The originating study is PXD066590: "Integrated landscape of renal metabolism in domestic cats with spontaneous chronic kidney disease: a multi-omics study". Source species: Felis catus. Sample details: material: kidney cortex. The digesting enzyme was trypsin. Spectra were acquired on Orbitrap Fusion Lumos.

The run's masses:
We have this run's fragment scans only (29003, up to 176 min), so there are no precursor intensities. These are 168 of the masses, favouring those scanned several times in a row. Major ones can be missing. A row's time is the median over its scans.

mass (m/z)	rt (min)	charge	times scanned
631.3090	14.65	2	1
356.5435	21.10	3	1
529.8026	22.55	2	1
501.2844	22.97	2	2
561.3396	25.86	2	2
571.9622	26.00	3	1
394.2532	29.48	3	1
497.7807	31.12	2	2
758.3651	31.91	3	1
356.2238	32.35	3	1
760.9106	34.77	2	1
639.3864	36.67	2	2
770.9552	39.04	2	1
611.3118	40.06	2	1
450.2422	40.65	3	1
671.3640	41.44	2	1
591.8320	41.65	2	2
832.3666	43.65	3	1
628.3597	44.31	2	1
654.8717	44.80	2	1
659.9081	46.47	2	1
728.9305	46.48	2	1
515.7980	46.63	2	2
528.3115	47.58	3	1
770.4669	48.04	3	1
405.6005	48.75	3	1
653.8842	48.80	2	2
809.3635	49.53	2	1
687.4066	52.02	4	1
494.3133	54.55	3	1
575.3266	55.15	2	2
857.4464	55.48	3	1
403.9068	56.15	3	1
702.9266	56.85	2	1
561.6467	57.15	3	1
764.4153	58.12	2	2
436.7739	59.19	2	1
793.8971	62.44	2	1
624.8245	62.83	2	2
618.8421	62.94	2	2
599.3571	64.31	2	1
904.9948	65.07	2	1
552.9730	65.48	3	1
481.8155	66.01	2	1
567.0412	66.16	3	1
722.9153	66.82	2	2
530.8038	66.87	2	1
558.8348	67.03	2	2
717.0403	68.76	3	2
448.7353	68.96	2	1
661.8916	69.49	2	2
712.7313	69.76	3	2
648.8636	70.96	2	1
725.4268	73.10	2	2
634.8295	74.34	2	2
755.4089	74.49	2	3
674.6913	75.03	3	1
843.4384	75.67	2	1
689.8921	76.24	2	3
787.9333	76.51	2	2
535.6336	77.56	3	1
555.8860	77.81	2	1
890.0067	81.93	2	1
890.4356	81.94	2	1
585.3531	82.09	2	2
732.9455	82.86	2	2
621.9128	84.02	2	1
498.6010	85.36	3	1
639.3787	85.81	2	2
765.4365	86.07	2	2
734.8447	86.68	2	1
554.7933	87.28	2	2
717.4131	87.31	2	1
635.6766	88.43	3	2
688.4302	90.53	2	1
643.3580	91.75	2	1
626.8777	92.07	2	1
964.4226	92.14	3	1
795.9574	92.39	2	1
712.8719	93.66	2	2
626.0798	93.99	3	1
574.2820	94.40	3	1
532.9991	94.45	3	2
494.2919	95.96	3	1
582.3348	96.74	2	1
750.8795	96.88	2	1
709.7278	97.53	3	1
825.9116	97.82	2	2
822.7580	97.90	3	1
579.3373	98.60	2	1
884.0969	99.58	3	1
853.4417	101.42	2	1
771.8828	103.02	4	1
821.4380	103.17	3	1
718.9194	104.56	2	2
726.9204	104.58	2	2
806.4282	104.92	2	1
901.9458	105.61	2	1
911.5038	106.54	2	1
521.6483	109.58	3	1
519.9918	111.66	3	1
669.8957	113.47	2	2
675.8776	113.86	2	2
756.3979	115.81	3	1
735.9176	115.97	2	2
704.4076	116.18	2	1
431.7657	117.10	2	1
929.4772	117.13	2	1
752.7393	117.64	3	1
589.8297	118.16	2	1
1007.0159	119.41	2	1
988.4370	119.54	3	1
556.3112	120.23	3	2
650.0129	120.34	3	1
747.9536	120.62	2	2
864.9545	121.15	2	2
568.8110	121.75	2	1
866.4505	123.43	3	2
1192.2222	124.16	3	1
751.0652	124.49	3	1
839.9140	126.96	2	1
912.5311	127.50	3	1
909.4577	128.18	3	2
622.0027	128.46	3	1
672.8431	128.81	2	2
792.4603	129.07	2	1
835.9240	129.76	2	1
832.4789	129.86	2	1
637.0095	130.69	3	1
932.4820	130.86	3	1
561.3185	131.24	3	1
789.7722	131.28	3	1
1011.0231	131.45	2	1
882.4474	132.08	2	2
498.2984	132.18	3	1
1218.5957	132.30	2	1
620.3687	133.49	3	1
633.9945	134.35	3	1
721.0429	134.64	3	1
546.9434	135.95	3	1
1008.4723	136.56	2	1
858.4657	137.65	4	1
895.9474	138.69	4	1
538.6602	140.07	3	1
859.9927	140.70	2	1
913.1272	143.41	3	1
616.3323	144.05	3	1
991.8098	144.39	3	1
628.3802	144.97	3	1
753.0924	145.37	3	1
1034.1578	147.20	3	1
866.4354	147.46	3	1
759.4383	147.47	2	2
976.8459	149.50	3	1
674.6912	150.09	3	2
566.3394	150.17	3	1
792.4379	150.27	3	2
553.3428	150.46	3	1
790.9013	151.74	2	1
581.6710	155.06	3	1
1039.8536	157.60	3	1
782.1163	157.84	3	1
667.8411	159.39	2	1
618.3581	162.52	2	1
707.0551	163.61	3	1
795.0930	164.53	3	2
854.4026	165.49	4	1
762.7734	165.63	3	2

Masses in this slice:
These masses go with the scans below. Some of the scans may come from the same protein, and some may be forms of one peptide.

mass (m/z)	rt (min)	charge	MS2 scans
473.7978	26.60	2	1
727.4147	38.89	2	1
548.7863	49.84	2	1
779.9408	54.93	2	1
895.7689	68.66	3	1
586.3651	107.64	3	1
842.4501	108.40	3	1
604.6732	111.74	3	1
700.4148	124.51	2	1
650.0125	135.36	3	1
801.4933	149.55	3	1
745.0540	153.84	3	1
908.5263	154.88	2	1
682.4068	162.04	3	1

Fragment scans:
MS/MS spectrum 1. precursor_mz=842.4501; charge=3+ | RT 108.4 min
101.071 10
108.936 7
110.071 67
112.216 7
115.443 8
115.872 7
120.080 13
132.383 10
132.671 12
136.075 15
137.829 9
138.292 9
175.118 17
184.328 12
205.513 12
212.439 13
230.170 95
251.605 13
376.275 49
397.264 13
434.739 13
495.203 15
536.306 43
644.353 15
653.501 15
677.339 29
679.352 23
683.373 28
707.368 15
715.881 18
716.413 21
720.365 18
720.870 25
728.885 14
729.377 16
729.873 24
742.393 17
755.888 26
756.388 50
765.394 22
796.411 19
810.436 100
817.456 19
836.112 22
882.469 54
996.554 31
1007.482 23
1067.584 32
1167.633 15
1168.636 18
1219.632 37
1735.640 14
Best hit: [TMT6plex]-ISNTATSISDHTALAQFC[Carbamidomethyl]K[TMT6plex] at M+2 - 99%
Assignments: Imm-Q 101.071; Imm-H 110.071; Imm-F 120.080; tag ion 230.170; y1 376.275; y2 536.306; y3 683.373; b5 716.413; b12-H2O++ 720.365; b12-H2O++ 13C 720.870; b12++ 729.377; b12++ 13C 729.873; b13-H2O++ 755.888; b13-H2O++ 13C 756.388; b6 817.456; parent-NH3+++ 836.112; y5 882.469; y8 1167.633; y8 13C 1168.636; b10 1219.632

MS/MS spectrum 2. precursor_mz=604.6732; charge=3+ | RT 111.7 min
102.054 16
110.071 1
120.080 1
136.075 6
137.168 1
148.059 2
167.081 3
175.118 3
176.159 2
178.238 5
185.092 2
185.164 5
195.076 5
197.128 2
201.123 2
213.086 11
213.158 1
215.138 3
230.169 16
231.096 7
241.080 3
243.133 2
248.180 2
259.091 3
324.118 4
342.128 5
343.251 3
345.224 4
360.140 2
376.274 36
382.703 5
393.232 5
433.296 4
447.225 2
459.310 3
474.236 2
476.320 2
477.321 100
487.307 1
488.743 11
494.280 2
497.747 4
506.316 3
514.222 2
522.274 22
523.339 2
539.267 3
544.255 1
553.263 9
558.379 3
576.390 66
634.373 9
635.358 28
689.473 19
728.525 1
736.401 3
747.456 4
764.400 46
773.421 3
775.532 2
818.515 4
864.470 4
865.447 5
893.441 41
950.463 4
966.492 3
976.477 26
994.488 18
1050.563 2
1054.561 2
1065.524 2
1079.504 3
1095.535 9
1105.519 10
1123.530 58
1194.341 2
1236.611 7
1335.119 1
Best hit: [TMT6plex]-YELEETEIVTK[TMT6plex] - 99%
Assignments: Imm-E 102.054; Imm-Y 136.075; int(IV-CO) 185.164; int(VT) 201.123; int(ET-H2O) 213.086; int(IV) 213.158; int(EL-CO) 215.138; tag ion 230.169; int(ET) 231.096; int(EE-H2O) 241.080; int(EL) 243.133; int(EE) 259.091; int(EET-H2O) 342.128; int(EET) 360.140; y1 376.274; b1 393.232; y2-H2O 459.310; y2 477.321; a2 494.280; b2 522.274; y3-H2O 558.379; y3 576.390; b3 635.358; y4 689.473; a4 736.401; b4 764.400; y5 818.515; a5 865.447; b5 893.441; a6 966.492; b6-H2O 976.477; b6 994.488; a7 1095.535; b7-H2O 1105.519; b7 1123.530; b8 1236.611

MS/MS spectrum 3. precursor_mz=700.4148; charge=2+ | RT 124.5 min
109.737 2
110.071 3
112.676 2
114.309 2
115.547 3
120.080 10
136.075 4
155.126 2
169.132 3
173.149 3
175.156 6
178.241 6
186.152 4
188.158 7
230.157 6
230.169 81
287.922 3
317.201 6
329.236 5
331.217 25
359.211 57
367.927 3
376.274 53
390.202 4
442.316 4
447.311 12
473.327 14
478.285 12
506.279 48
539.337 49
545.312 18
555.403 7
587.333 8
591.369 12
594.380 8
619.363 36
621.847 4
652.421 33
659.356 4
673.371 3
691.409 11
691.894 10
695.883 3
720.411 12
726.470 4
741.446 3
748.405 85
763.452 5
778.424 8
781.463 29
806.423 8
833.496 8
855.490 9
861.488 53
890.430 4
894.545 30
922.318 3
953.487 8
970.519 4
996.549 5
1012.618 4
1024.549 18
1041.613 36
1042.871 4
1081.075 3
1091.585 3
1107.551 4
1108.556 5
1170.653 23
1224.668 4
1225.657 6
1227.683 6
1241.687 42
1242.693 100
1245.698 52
Best hit: [TMT6plex]-EFLEIYK[TMT6plex] - 99%
Assignments: Imm-F 120.080; Imm-Y 136.075; tag ion 230.169; a1 331.217; b1 359.211; y1 376.274; int(FLE) 390.202; a2 478.285; b2 506.279; y2 539.337; a3 591.369; b3 619.363; y3 652.421; parent-H2O++ 691.409; parent-NH3++ 691.894; a4 720.411; b4 748.405; y4-H2O 763.452; y4 781.463; a5 833.496; b5 861.488; y5 894.545; b6 1024.549; y6 1041.613

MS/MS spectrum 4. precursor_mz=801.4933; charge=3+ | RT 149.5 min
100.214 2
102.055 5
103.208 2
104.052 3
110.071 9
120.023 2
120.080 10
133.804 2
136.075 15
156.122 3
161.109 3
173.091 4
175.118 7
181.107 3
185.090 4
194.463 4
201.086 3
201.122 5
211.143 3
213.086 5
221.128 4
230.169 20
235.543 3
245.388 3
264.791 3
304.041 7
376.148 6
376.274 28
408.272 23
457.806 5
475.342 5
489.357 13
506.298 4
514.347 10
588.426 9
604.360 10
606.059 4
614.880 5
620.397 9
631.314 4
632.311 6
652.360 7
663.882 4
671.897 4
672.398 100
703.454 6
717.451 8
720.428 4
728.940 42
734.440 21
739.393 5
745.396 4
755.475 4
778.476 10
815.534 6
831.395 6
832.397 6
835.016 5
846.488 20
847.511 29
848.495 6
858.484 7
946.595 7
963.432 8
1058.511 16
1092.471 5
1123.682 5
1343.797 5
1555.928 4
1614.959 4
Best hit: [TMT6plex]-K[TMT6plex]LDVLSNDLVINMLK[TMT6plex] - 99%
Assignments: Imm-M 104.052; int(LS) 201.122; tag ion 230.169; y1 376.274; b3++ 408.272; b4++ 457.806; y2 489.357; b5++ 514.347; b7++ 614.880; y3 620.397; b8-NH3++ 663.882; b8++ 672.398; b9-NH3++ 720.428; b9++ 728.940; y4 734.440; b10++ 778.476; b3 815.534; b11++ 835.016; y6 946.595; b8 1343.797; b10 1555.928

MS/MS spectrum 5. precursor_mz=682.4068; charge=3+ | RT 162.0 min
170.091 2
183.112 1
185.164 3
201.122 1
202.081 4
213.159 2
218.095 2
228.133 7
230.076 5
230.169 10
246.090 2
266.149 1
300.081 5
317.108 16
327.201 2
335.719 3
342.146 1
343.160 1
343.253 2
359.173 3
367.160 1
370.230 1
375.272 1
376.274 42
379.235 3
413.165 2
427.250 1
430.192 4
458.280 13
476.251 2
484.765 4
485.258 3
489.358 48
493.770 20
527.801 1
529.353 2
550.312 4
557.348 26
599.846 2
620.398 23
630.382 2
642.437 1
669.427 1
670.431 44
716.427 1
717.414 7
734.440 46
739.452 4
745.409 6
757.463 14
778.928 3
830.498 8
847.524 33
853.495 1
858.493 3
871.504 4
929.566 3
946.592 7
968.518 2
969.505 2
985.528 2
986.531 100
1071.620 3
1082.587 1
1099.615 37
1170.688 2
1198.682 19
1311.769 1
Against scan 4, this peptide measures about 357.26 Da lighter. Shared peaks include scan 4's y1, y2, y3, y4 and y6. Moved by the same mass: that scan's b3 to 458.280 (b2 here), b8 to 986.531 (b7 here), b10 to 1198.682 (b9 here).
Best hit: [TMT6plex]-LDVLSNDLVINMLK[TMT6plex] - 99%
Assignments: int(LS-H2O) 183.112; int(VL-CO) 185.164; int(LS) 201.122; int(SN) 202.081; int(VL) 213.159; int(NM-CO) 218.095; int(IN) 228.133; int(ND) 230.076; tag ion 230.169; int(NM) 246.090; int(SND) 317.108; int(VIN) 327.201; int(NDL) 343.160; b1 343.253; int(INM) 359.173; y1 376.274; int(LSND) 430.192; b2 458.280; y2 489.358; a3 529.353; b3 557.348; y3 620.398; a4 642.437; b4 670.431; y4-H2O 716.427; y4-NH3 717.414; y4 734.440; b5-H2O 739.452; b5 757.463; y5-NH3 830.498; y5 847.524; b6-H2O 853.495; b6 871.504; y6-NH3 929.566; y6 946.592; b7-H2O 968.518; b7-NH3 969.505; b7 986.531; a8 1071.620; b8-NH3 1082.587; b8 1099.615; a9 1170.688; b9 1198.682; b10 1311.769

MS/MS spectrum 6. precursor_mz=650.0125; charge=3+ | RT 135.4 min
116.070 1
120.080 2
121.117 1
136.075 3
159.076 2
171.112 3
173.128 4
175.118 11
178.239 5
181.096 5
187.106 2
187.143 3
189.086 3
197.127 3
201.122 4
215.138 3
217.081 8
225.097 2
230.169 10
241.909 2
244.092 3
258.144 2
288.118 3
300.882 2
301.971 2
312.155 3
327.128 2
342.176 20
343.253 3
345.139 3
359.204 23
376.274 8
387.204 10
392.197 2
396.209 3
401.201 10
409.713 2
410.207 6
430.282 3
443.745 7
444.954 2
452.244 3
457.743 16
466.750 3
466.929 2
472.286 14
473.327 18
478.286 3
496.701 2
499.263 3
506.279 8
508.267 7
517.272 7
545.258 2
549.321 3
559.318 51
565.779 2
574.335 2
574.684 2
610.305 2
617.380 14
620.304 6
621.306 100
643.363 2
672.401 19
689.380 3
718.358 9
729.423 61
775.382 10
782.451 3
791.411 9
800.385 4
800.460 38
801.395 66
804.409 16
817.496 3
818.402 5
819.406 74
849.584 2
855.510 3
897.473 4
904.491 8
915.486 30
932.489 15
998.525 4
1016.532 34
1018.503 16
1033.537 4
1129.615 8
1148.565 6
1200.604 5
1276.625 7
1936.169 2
Best hit: [TMT6plex]-EFDPTITDAGLSLPSR - 99%
Assignments: Imm-F 120.080; int(GL) 171.112; int(LS-CO) 173.128; y1 175.118; int(TI-CO) 187.143; int(TD-CO) 189.086; int(TI-H2O) 197.127; int(LS) 201.122; int(TI) 215.138; int(TD) 217.081; tag ion 230.169; int(DAG) 244.092; int(GLS) 258.144; int(TDA) 288.118; y3-NH3 342.176; int(TDAG) 345.139; y3 359.204; int(ITDA) 401.201; y4 472.286; a2 478.286; b2 506.279; y5 559.318; b3 621.306; y6 672.401; b4 718.358; y7 729.423; y8-H2O 782.451; a5 791.411; y8 800.460; b5-H2O 801.395; b5 819.406; y9-H2O 897.473; a6 904.491; y9 915.486; b6 932.489; y10-H2O 998.525; y10 1016.532; b7 1033.537; y11 1129.615; b8 1148.565; b10 1276.625

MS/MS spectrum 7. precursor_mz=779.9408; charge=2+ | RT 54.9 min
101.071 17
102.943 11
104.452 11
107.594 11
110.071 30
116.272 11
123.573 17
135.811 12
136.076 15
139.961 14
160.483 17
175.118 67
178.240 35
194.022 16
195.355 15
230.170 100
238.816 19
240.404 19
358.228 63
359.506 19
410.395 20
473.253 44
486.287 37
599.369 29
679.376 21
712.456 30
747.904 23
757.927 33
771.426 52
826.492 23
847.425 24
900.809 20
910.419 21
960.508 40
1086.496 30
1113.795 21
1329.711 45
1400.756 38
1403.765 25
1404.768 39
Best hit: [TMT6plex]-QQLINETSQIR - 99%
Assignments: Imm-Q 101.071; y1 175.118; tag ion 230.170; b1 358.228; b2 486.287; b3 599.369; b4 712.456; parent-NH3++ 771.426; b5 826.492; y7 847.425; y8 960.508

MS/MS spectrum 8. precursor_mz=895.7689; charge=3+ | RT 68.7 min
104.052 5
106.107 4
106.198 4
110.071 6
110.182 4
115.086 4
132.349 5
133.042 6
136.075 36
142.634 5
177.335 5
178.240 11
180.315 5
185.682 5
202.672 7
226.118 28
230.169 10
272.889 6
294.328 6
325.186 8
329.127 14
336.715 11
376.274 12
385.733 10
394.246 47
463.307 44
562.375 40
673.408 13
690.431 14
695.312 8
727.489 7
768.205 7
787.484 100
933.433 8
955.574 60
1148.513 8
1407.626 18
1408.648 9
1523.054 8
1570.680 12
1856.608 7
Best hit: LLEGDHGPNTGGMGAYC[Carbamidomethyl]PAPQVSK[TMT6plex] - 90%
Assignments: Imm-M 104.052; Imm-H 110.071; Imm-C(cam) 133.042; Imm-Y 136.075; int(PQ) 226.118; tag ion 230.169; int(PQV) 325.186; int(C[Carbamidomethyl]PA) 329.127; y4-H2O++ 336.715; y1 376.274; y5-NH3++ 385.733; y5++ 394.246; y2 463.307; y3 562.375; y4-NH3 673.408; y4 690.431; b15-H2O++ 695.312; y5 787.484; b9 933.433; y7 955.574; b15 1407.626; b16 1570.680

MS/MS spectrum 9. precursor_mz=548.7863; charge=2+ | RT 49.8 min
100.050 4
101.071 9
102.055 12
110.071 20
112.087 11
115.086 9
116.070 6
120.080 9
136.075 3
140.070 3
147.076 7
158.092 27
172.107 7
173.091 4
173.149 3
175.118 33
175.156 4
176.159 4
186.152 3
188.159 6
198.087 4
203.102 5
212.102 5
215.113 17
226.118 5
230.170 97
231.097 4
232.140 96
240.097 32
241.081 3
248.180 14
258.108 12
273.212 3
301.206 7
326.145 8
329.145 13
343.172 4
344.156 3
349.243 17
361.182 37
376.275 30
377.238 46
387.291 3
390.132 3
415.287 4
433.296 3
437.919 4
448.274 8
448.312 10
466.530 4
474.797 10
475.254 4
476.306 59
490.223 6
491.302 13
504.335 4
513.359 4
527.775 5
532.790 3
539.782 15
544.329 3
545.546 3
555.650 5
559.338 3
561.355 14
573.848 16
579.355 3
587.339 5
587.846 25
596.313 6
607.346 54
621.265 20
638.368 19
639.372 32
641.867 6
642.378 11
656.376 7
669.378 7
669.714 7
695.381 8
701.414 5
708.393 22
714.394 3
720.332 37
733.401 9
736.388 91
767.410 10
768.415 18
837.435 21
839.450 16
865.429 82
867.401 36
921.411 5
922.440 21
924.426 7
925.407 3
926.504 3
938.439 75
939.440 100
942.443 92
Best hit: [TMT6plex]-FVMEEGR - 99%
Assignments: Imm-E 102.055; Imm-R-NH3 112.087; Imm-F 120.080; y1-NH3 158.092; y1 175.118; y2-NH3 215.113; tag ion 230.170; y2 232.140; y3-H2O 343.172; y3-NH3 344.156; a1 349.243; y3 361.182; b1 377.238; int(MEE) 390.132; a2 448.312; b2 476.306; y4 490.223; parent-H2O++ 539.782; a3 579.355; b3 607.346; y5 621.265; a4 708.393; y6 720.332; b4 736.388; a5 837.435; b5 865.429

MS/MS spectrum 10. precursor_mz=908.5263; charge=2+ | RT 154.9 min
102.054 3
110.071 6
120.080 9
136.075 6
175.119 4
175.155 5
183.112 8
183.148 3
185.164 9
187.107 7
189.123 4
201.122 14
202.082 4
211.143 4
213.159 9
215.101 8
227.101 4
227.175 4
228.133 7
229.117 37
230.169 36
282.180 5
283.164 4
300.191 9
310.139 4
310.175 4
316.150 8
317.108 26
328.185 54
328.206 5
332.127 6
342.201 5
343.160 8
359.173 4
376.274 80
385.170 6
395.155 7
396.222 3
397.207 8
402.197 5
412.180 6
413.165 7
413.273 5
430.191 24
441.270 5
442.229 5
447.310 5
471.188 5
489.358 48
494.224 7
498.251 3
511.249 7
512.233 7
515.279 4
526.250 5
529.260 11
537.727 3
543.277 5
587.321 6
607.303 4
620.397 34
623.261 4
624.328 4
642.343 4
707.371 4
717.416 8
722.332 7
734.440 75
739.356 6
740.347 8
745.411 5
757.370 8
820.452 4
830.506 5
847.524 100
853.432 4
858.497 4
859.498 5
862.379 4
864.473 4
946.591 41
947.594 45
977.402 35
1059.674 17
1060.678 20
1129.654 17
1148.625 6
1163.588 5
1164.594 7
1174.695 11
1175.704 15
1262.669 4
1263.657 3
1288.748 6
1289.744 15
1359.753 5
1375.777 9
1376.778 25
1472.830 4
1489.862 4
Against scan 5, this peptide measures about 229.16 Da lighter. Shared peaks include scan 5's y1, y2, y3, y4, y5 and y6. Moved by the same mass: that scan's b2 to 229.117, b3 to 328.185, b4 to 441.270, b6 to 642.343, b7 to 757.370.
Best hit: LDVLSNDLVINMLK[TMT6plex] - 99%
Assignments: int(VL-CO) 185.164; int(DV-CO) 187.107; a2 201.122; int(SN) 202.082; int(VL) 213.159; int(DV) 215.101; int(IN) 228.133; b2 229.117; tag ion 230.169; a3 300.191; b3-H2O 310.175; int(SND) 317.108; b3 328.185; int(NDL) 343.160; int(INM) 359.173; y1 376.274; a4 413.273; int(LSND) 430.191; b4 441.270; int(NDLV) 442.229; y2 489.358; y3 620.397; b6-H2O 624.328; b6 642.343; y4-NH3 717.416; y4 734.440; b7-H2O 739.356; b7-NH3 740.347; b7 757.370; y5 847.524; b8-NH3 853.432; y6 946.591; y6 13C 947.594; y7 1059.674; y7 13C 1060.678; y8 1174.695; y8 13C 1175.704; y9 1288.748; y10 1375.777

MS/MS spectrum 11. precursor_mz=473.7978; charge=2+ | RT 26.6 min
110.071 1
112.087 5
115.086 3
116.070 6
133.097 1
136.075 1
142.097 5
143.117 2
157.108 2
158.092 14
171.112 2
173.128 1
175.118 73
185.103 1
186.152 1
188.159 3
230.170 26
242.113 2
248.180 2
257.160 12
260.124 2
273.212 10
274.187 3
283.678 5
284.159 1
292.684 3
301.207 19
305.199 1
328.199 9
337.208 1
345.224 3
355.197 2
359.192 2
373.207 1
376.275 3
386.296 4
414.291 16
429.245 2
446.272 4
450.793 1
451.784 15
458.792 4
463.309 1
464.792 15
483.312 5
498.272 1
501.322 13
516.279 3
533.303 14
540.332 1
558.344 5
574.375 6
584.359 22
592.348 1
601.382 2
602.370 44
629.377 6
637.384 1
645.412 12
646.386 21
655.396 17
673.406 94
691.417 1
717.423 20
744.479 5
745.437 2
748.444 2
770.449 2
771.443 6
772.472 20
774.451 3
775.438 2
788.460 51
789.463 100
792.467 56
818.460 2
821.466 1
Best hit: [TMT6plex]-AISTAVR - 99%
Assignments: Imm-R-NH3 112.087; int(AV-CO) 143.117; y1-H2O 157.108; y1-NH3 158.092; int(AV) 171.112; y1 175.118; tag ion 230.170; int(STA-H2O) 242.113; y2-NH3 257.160; int(STA) 260.124; a1 273.212; y2 274.187; b1 301.207; y3-NH3 328.199; y3 345.224; int(STAV) 359.192; int(ISTA) 373.207; a2 386.296; b2 414.291; y4-NH3 429.245; y4 446.272; parent-H2O++ 464.792; b3-H2O 483.312; b3 501.322; y5-NH3 516.279; y5 533.303; a4 574.375; b4-H2O 584.359; b4 602.370; a5 645.412; y6 646.386; b5-H2O 655.396; b5 673.406; a6 744.479; b6 772.472

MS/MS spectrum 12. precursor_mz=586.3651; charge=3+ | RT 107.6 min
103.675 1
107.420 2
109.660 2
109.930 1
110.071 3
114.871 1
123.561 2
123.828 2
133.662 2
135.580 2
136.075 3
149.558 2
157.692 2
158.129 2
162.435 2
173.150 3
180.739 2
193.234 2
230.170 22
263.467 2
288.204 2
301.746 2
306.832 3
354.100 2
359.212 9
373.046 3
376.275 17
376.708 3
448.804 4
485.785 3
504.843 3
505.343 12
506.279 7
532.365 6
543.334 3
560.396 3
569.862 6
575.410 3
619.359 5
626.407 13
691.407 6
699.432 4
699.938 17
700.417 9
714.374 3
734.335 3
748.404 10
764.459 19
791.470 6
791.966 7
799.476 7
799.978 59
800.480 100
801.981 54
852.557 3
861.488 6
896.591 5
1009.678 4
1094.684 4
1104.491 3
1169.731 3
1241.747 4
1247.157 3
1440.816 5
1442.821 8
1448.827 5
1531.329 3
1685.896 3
Relative to scan 3, the neutral mass is about 357.26 Da heavier. The peaks in common include that scan's b1, b2, b3, b4, b5 and y1. Shifted by that mass: scan 3's y2 to 896.591 (y3 here), y3 to 1009.678 (y4 here).
Best hit: [TMT6plex]-EFLEIYK[TMT6plex]K[TMT6plex] - 99%
Assignments: Imm-Y 136.075; tag ion 230.170; b1 359.212; y1 376.275; y3++ 448.804; y4++ 505.343; b2 506.279; y5++ 569.862; b3 619.359; y6++ 626.407; b7++ 691.407; y7++ 699.938; b4 748.404; b5 861.488; y3 896.591; y4 1009.678

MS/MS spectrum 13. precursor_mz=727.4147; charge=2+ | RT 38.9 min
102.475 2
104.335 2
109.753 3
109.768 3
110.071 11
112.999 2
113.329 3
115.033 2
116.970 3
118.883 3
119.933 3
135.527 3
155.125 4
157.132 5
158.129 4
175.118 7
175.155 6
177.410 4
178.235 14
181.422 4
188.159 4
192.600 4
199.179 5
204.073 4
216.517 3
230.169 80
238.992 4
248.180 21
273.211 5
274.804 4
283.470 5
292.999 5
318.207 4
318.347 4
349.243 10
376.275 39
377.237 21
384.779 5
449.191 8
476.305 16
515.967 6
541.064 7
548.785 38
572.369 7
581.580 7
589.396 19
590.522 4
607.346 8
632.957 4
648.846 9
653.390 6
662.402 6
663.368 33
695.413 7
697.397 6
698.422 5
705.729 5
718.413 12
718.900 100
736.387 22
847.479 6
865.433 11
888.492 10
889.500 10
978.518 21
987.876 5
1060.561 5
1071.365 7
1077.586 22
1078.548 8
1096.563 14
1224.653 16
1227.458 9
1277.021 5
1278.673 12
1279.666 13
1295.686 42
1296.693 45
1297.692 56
Against scan 9, this peptide measures about 357.26 Da heavier. Recurring here: scan 9's b1, b2, b3, b4 and b5. Moved by the same mass: that scan's y2 to 589.396 (y3 here), y4 to 847.479 (y5 here), y5 to 978.518 (y6 here), y6 to 1077.586 (y7 here).
Best hit: [TMT6plex]-FVMEEGRK[TMT6plex] - 99%
Assignments: tag ion 230.169; a1 349.243; y1 376.275; b1 377.237; b2 476.305; y3-NH3 572.369; y3 589.396; b3 607.346; parent-H2O++ 718.413; parent-NH3++ 718.900; b4 736.387; y5 847.479; b5 865.433; y6 978.518; y7 1077.586; b7 1078.548

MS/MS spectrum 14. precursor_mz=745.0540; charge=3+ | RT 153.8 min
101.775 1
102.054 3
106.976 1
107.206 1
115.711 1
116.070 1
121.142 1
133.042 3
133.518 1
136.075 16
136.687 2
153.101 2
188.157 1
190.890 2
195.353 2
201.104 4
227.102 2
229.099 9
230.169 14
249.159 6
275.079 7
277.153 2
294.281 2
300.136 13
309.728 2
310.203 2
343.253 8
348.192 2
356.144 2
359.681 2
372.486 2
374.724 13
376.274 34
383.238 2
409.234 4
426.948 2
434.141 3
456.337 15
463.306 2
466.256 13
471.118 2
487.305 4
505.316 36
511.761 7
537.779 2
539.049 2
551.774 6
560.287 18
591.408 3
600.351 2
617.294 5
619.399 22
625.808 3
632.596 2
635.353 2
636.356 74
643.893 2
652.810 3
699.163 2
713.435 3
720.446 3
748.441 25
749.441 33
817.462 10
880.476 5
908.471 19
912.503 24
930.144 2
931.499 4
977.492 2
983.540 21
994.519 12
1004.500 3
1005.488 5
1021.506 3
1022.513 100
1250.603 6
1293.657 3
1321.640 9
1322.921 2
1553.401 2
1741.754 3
Best hit: [TMT6plex]-LLYEC[Carbamidomethyl]NPMAYIMEK[TMT6plex] - 99%
Assignments: Imm-E 102.054; Imm-C(cam) 133.042; Imm-Y 136.075; int(PM-CO) 201.104; int(PM) 229.099; tag ion 230.169; int(LY-CO) 249.159; int(C[Carbamidomethyl]N) 275.079; int(LY) 277.153; int(PMA) 300.136; b1 343.253; int(AYI) 348.192; y1 376.274; b2 456.337; y2-H2O 487.305; y2 505.316; a3 591.408; b3 619.399; y3 636.356; a4 720.446; b4 748.441; y4 749.441; a5 880.476; b5 908.471; y5 912.503; y6 983.540; a6 994.519; b6-H2O 1004.500; b6-NH3 1005.488; b6 1022.513; b8 1250.603; b9 1321.640

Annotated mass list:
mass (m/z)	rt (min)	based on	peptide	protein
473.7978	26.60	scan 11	[TMT6plex]-AISTAVR	FBP1
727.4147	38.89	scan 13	[TMT6plex]-FVMEEGRK[TMT6plex]	FBP1
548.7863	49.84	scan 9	[TMT6plex]-FVMEEGR	FBP1
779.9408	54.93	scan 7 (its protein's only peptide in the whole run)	[TMT6plex]-QQLINETSQIR	CCDC90B (rests on one peptide)
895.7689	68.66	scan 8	LLEGDHGPNTGGMGAYC[Carbamidomethyl]PAPQVSK[TMT6plex]	GART
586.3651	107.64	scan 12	[TMT6plex]-EFLEIYK[TMT6plex]K[TMT6plex]	FBP1
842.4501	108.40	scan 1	[TMT6plex]-ISNTATSISDHTALAQFC[Carbamidomethyl]K[TMT6plex] at M+2	GART
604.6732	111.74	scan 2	[TMT6plex]-YELEETEIVTK[TMT6plex]	CALD1
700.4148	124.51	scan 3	[TMT6plex]-EFLEIYK[TMT6plex]	FBP1
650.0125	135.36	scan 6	[TMT6plex]-EFDPTITDAGLSLPSR	CALD1
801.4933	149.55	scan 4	[TMT6plex]-K[TMT6plex]LDVLSNDLVINMLK[TMT6plex]	FBP1
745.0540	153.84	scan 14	[TMT6plex]-LLYEC[Carbamidomethyl]NPMAYIMEK[TMT6plex]	FBP1
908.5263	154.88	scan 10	LDVLSNDLVINMLK[TMT6plex]	FBP1
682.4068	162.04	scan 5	[TMT6plex]-LDVLSNDLVINMLK[TMT6plex]	FBP1

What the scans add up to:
- Scans 1 and 8: 2 peptides of Trifunctional purine biosynthetic protein adenosine-3 (GART, A0ABI7YY15). These scans cover residues 45-63 and 221-244 of its 1009 residues.
- Scans 2 and 6: 2 peptides of Caldesmon 1 (CALD1, A0ABI7WW06). These scans cover residues 120-135 and 160-170 of its 786 residues.
- Scans 3, 4, 5, 9, 10, 11, 12, 13 and 14: 8 peptides of Fructose-1,6-bisphosphatase 1 (FBP1, A0ABI7WF20). These scans cover residues 17-24, 44-50, 73-87, 278-291 and 327-334 of its 338 residues.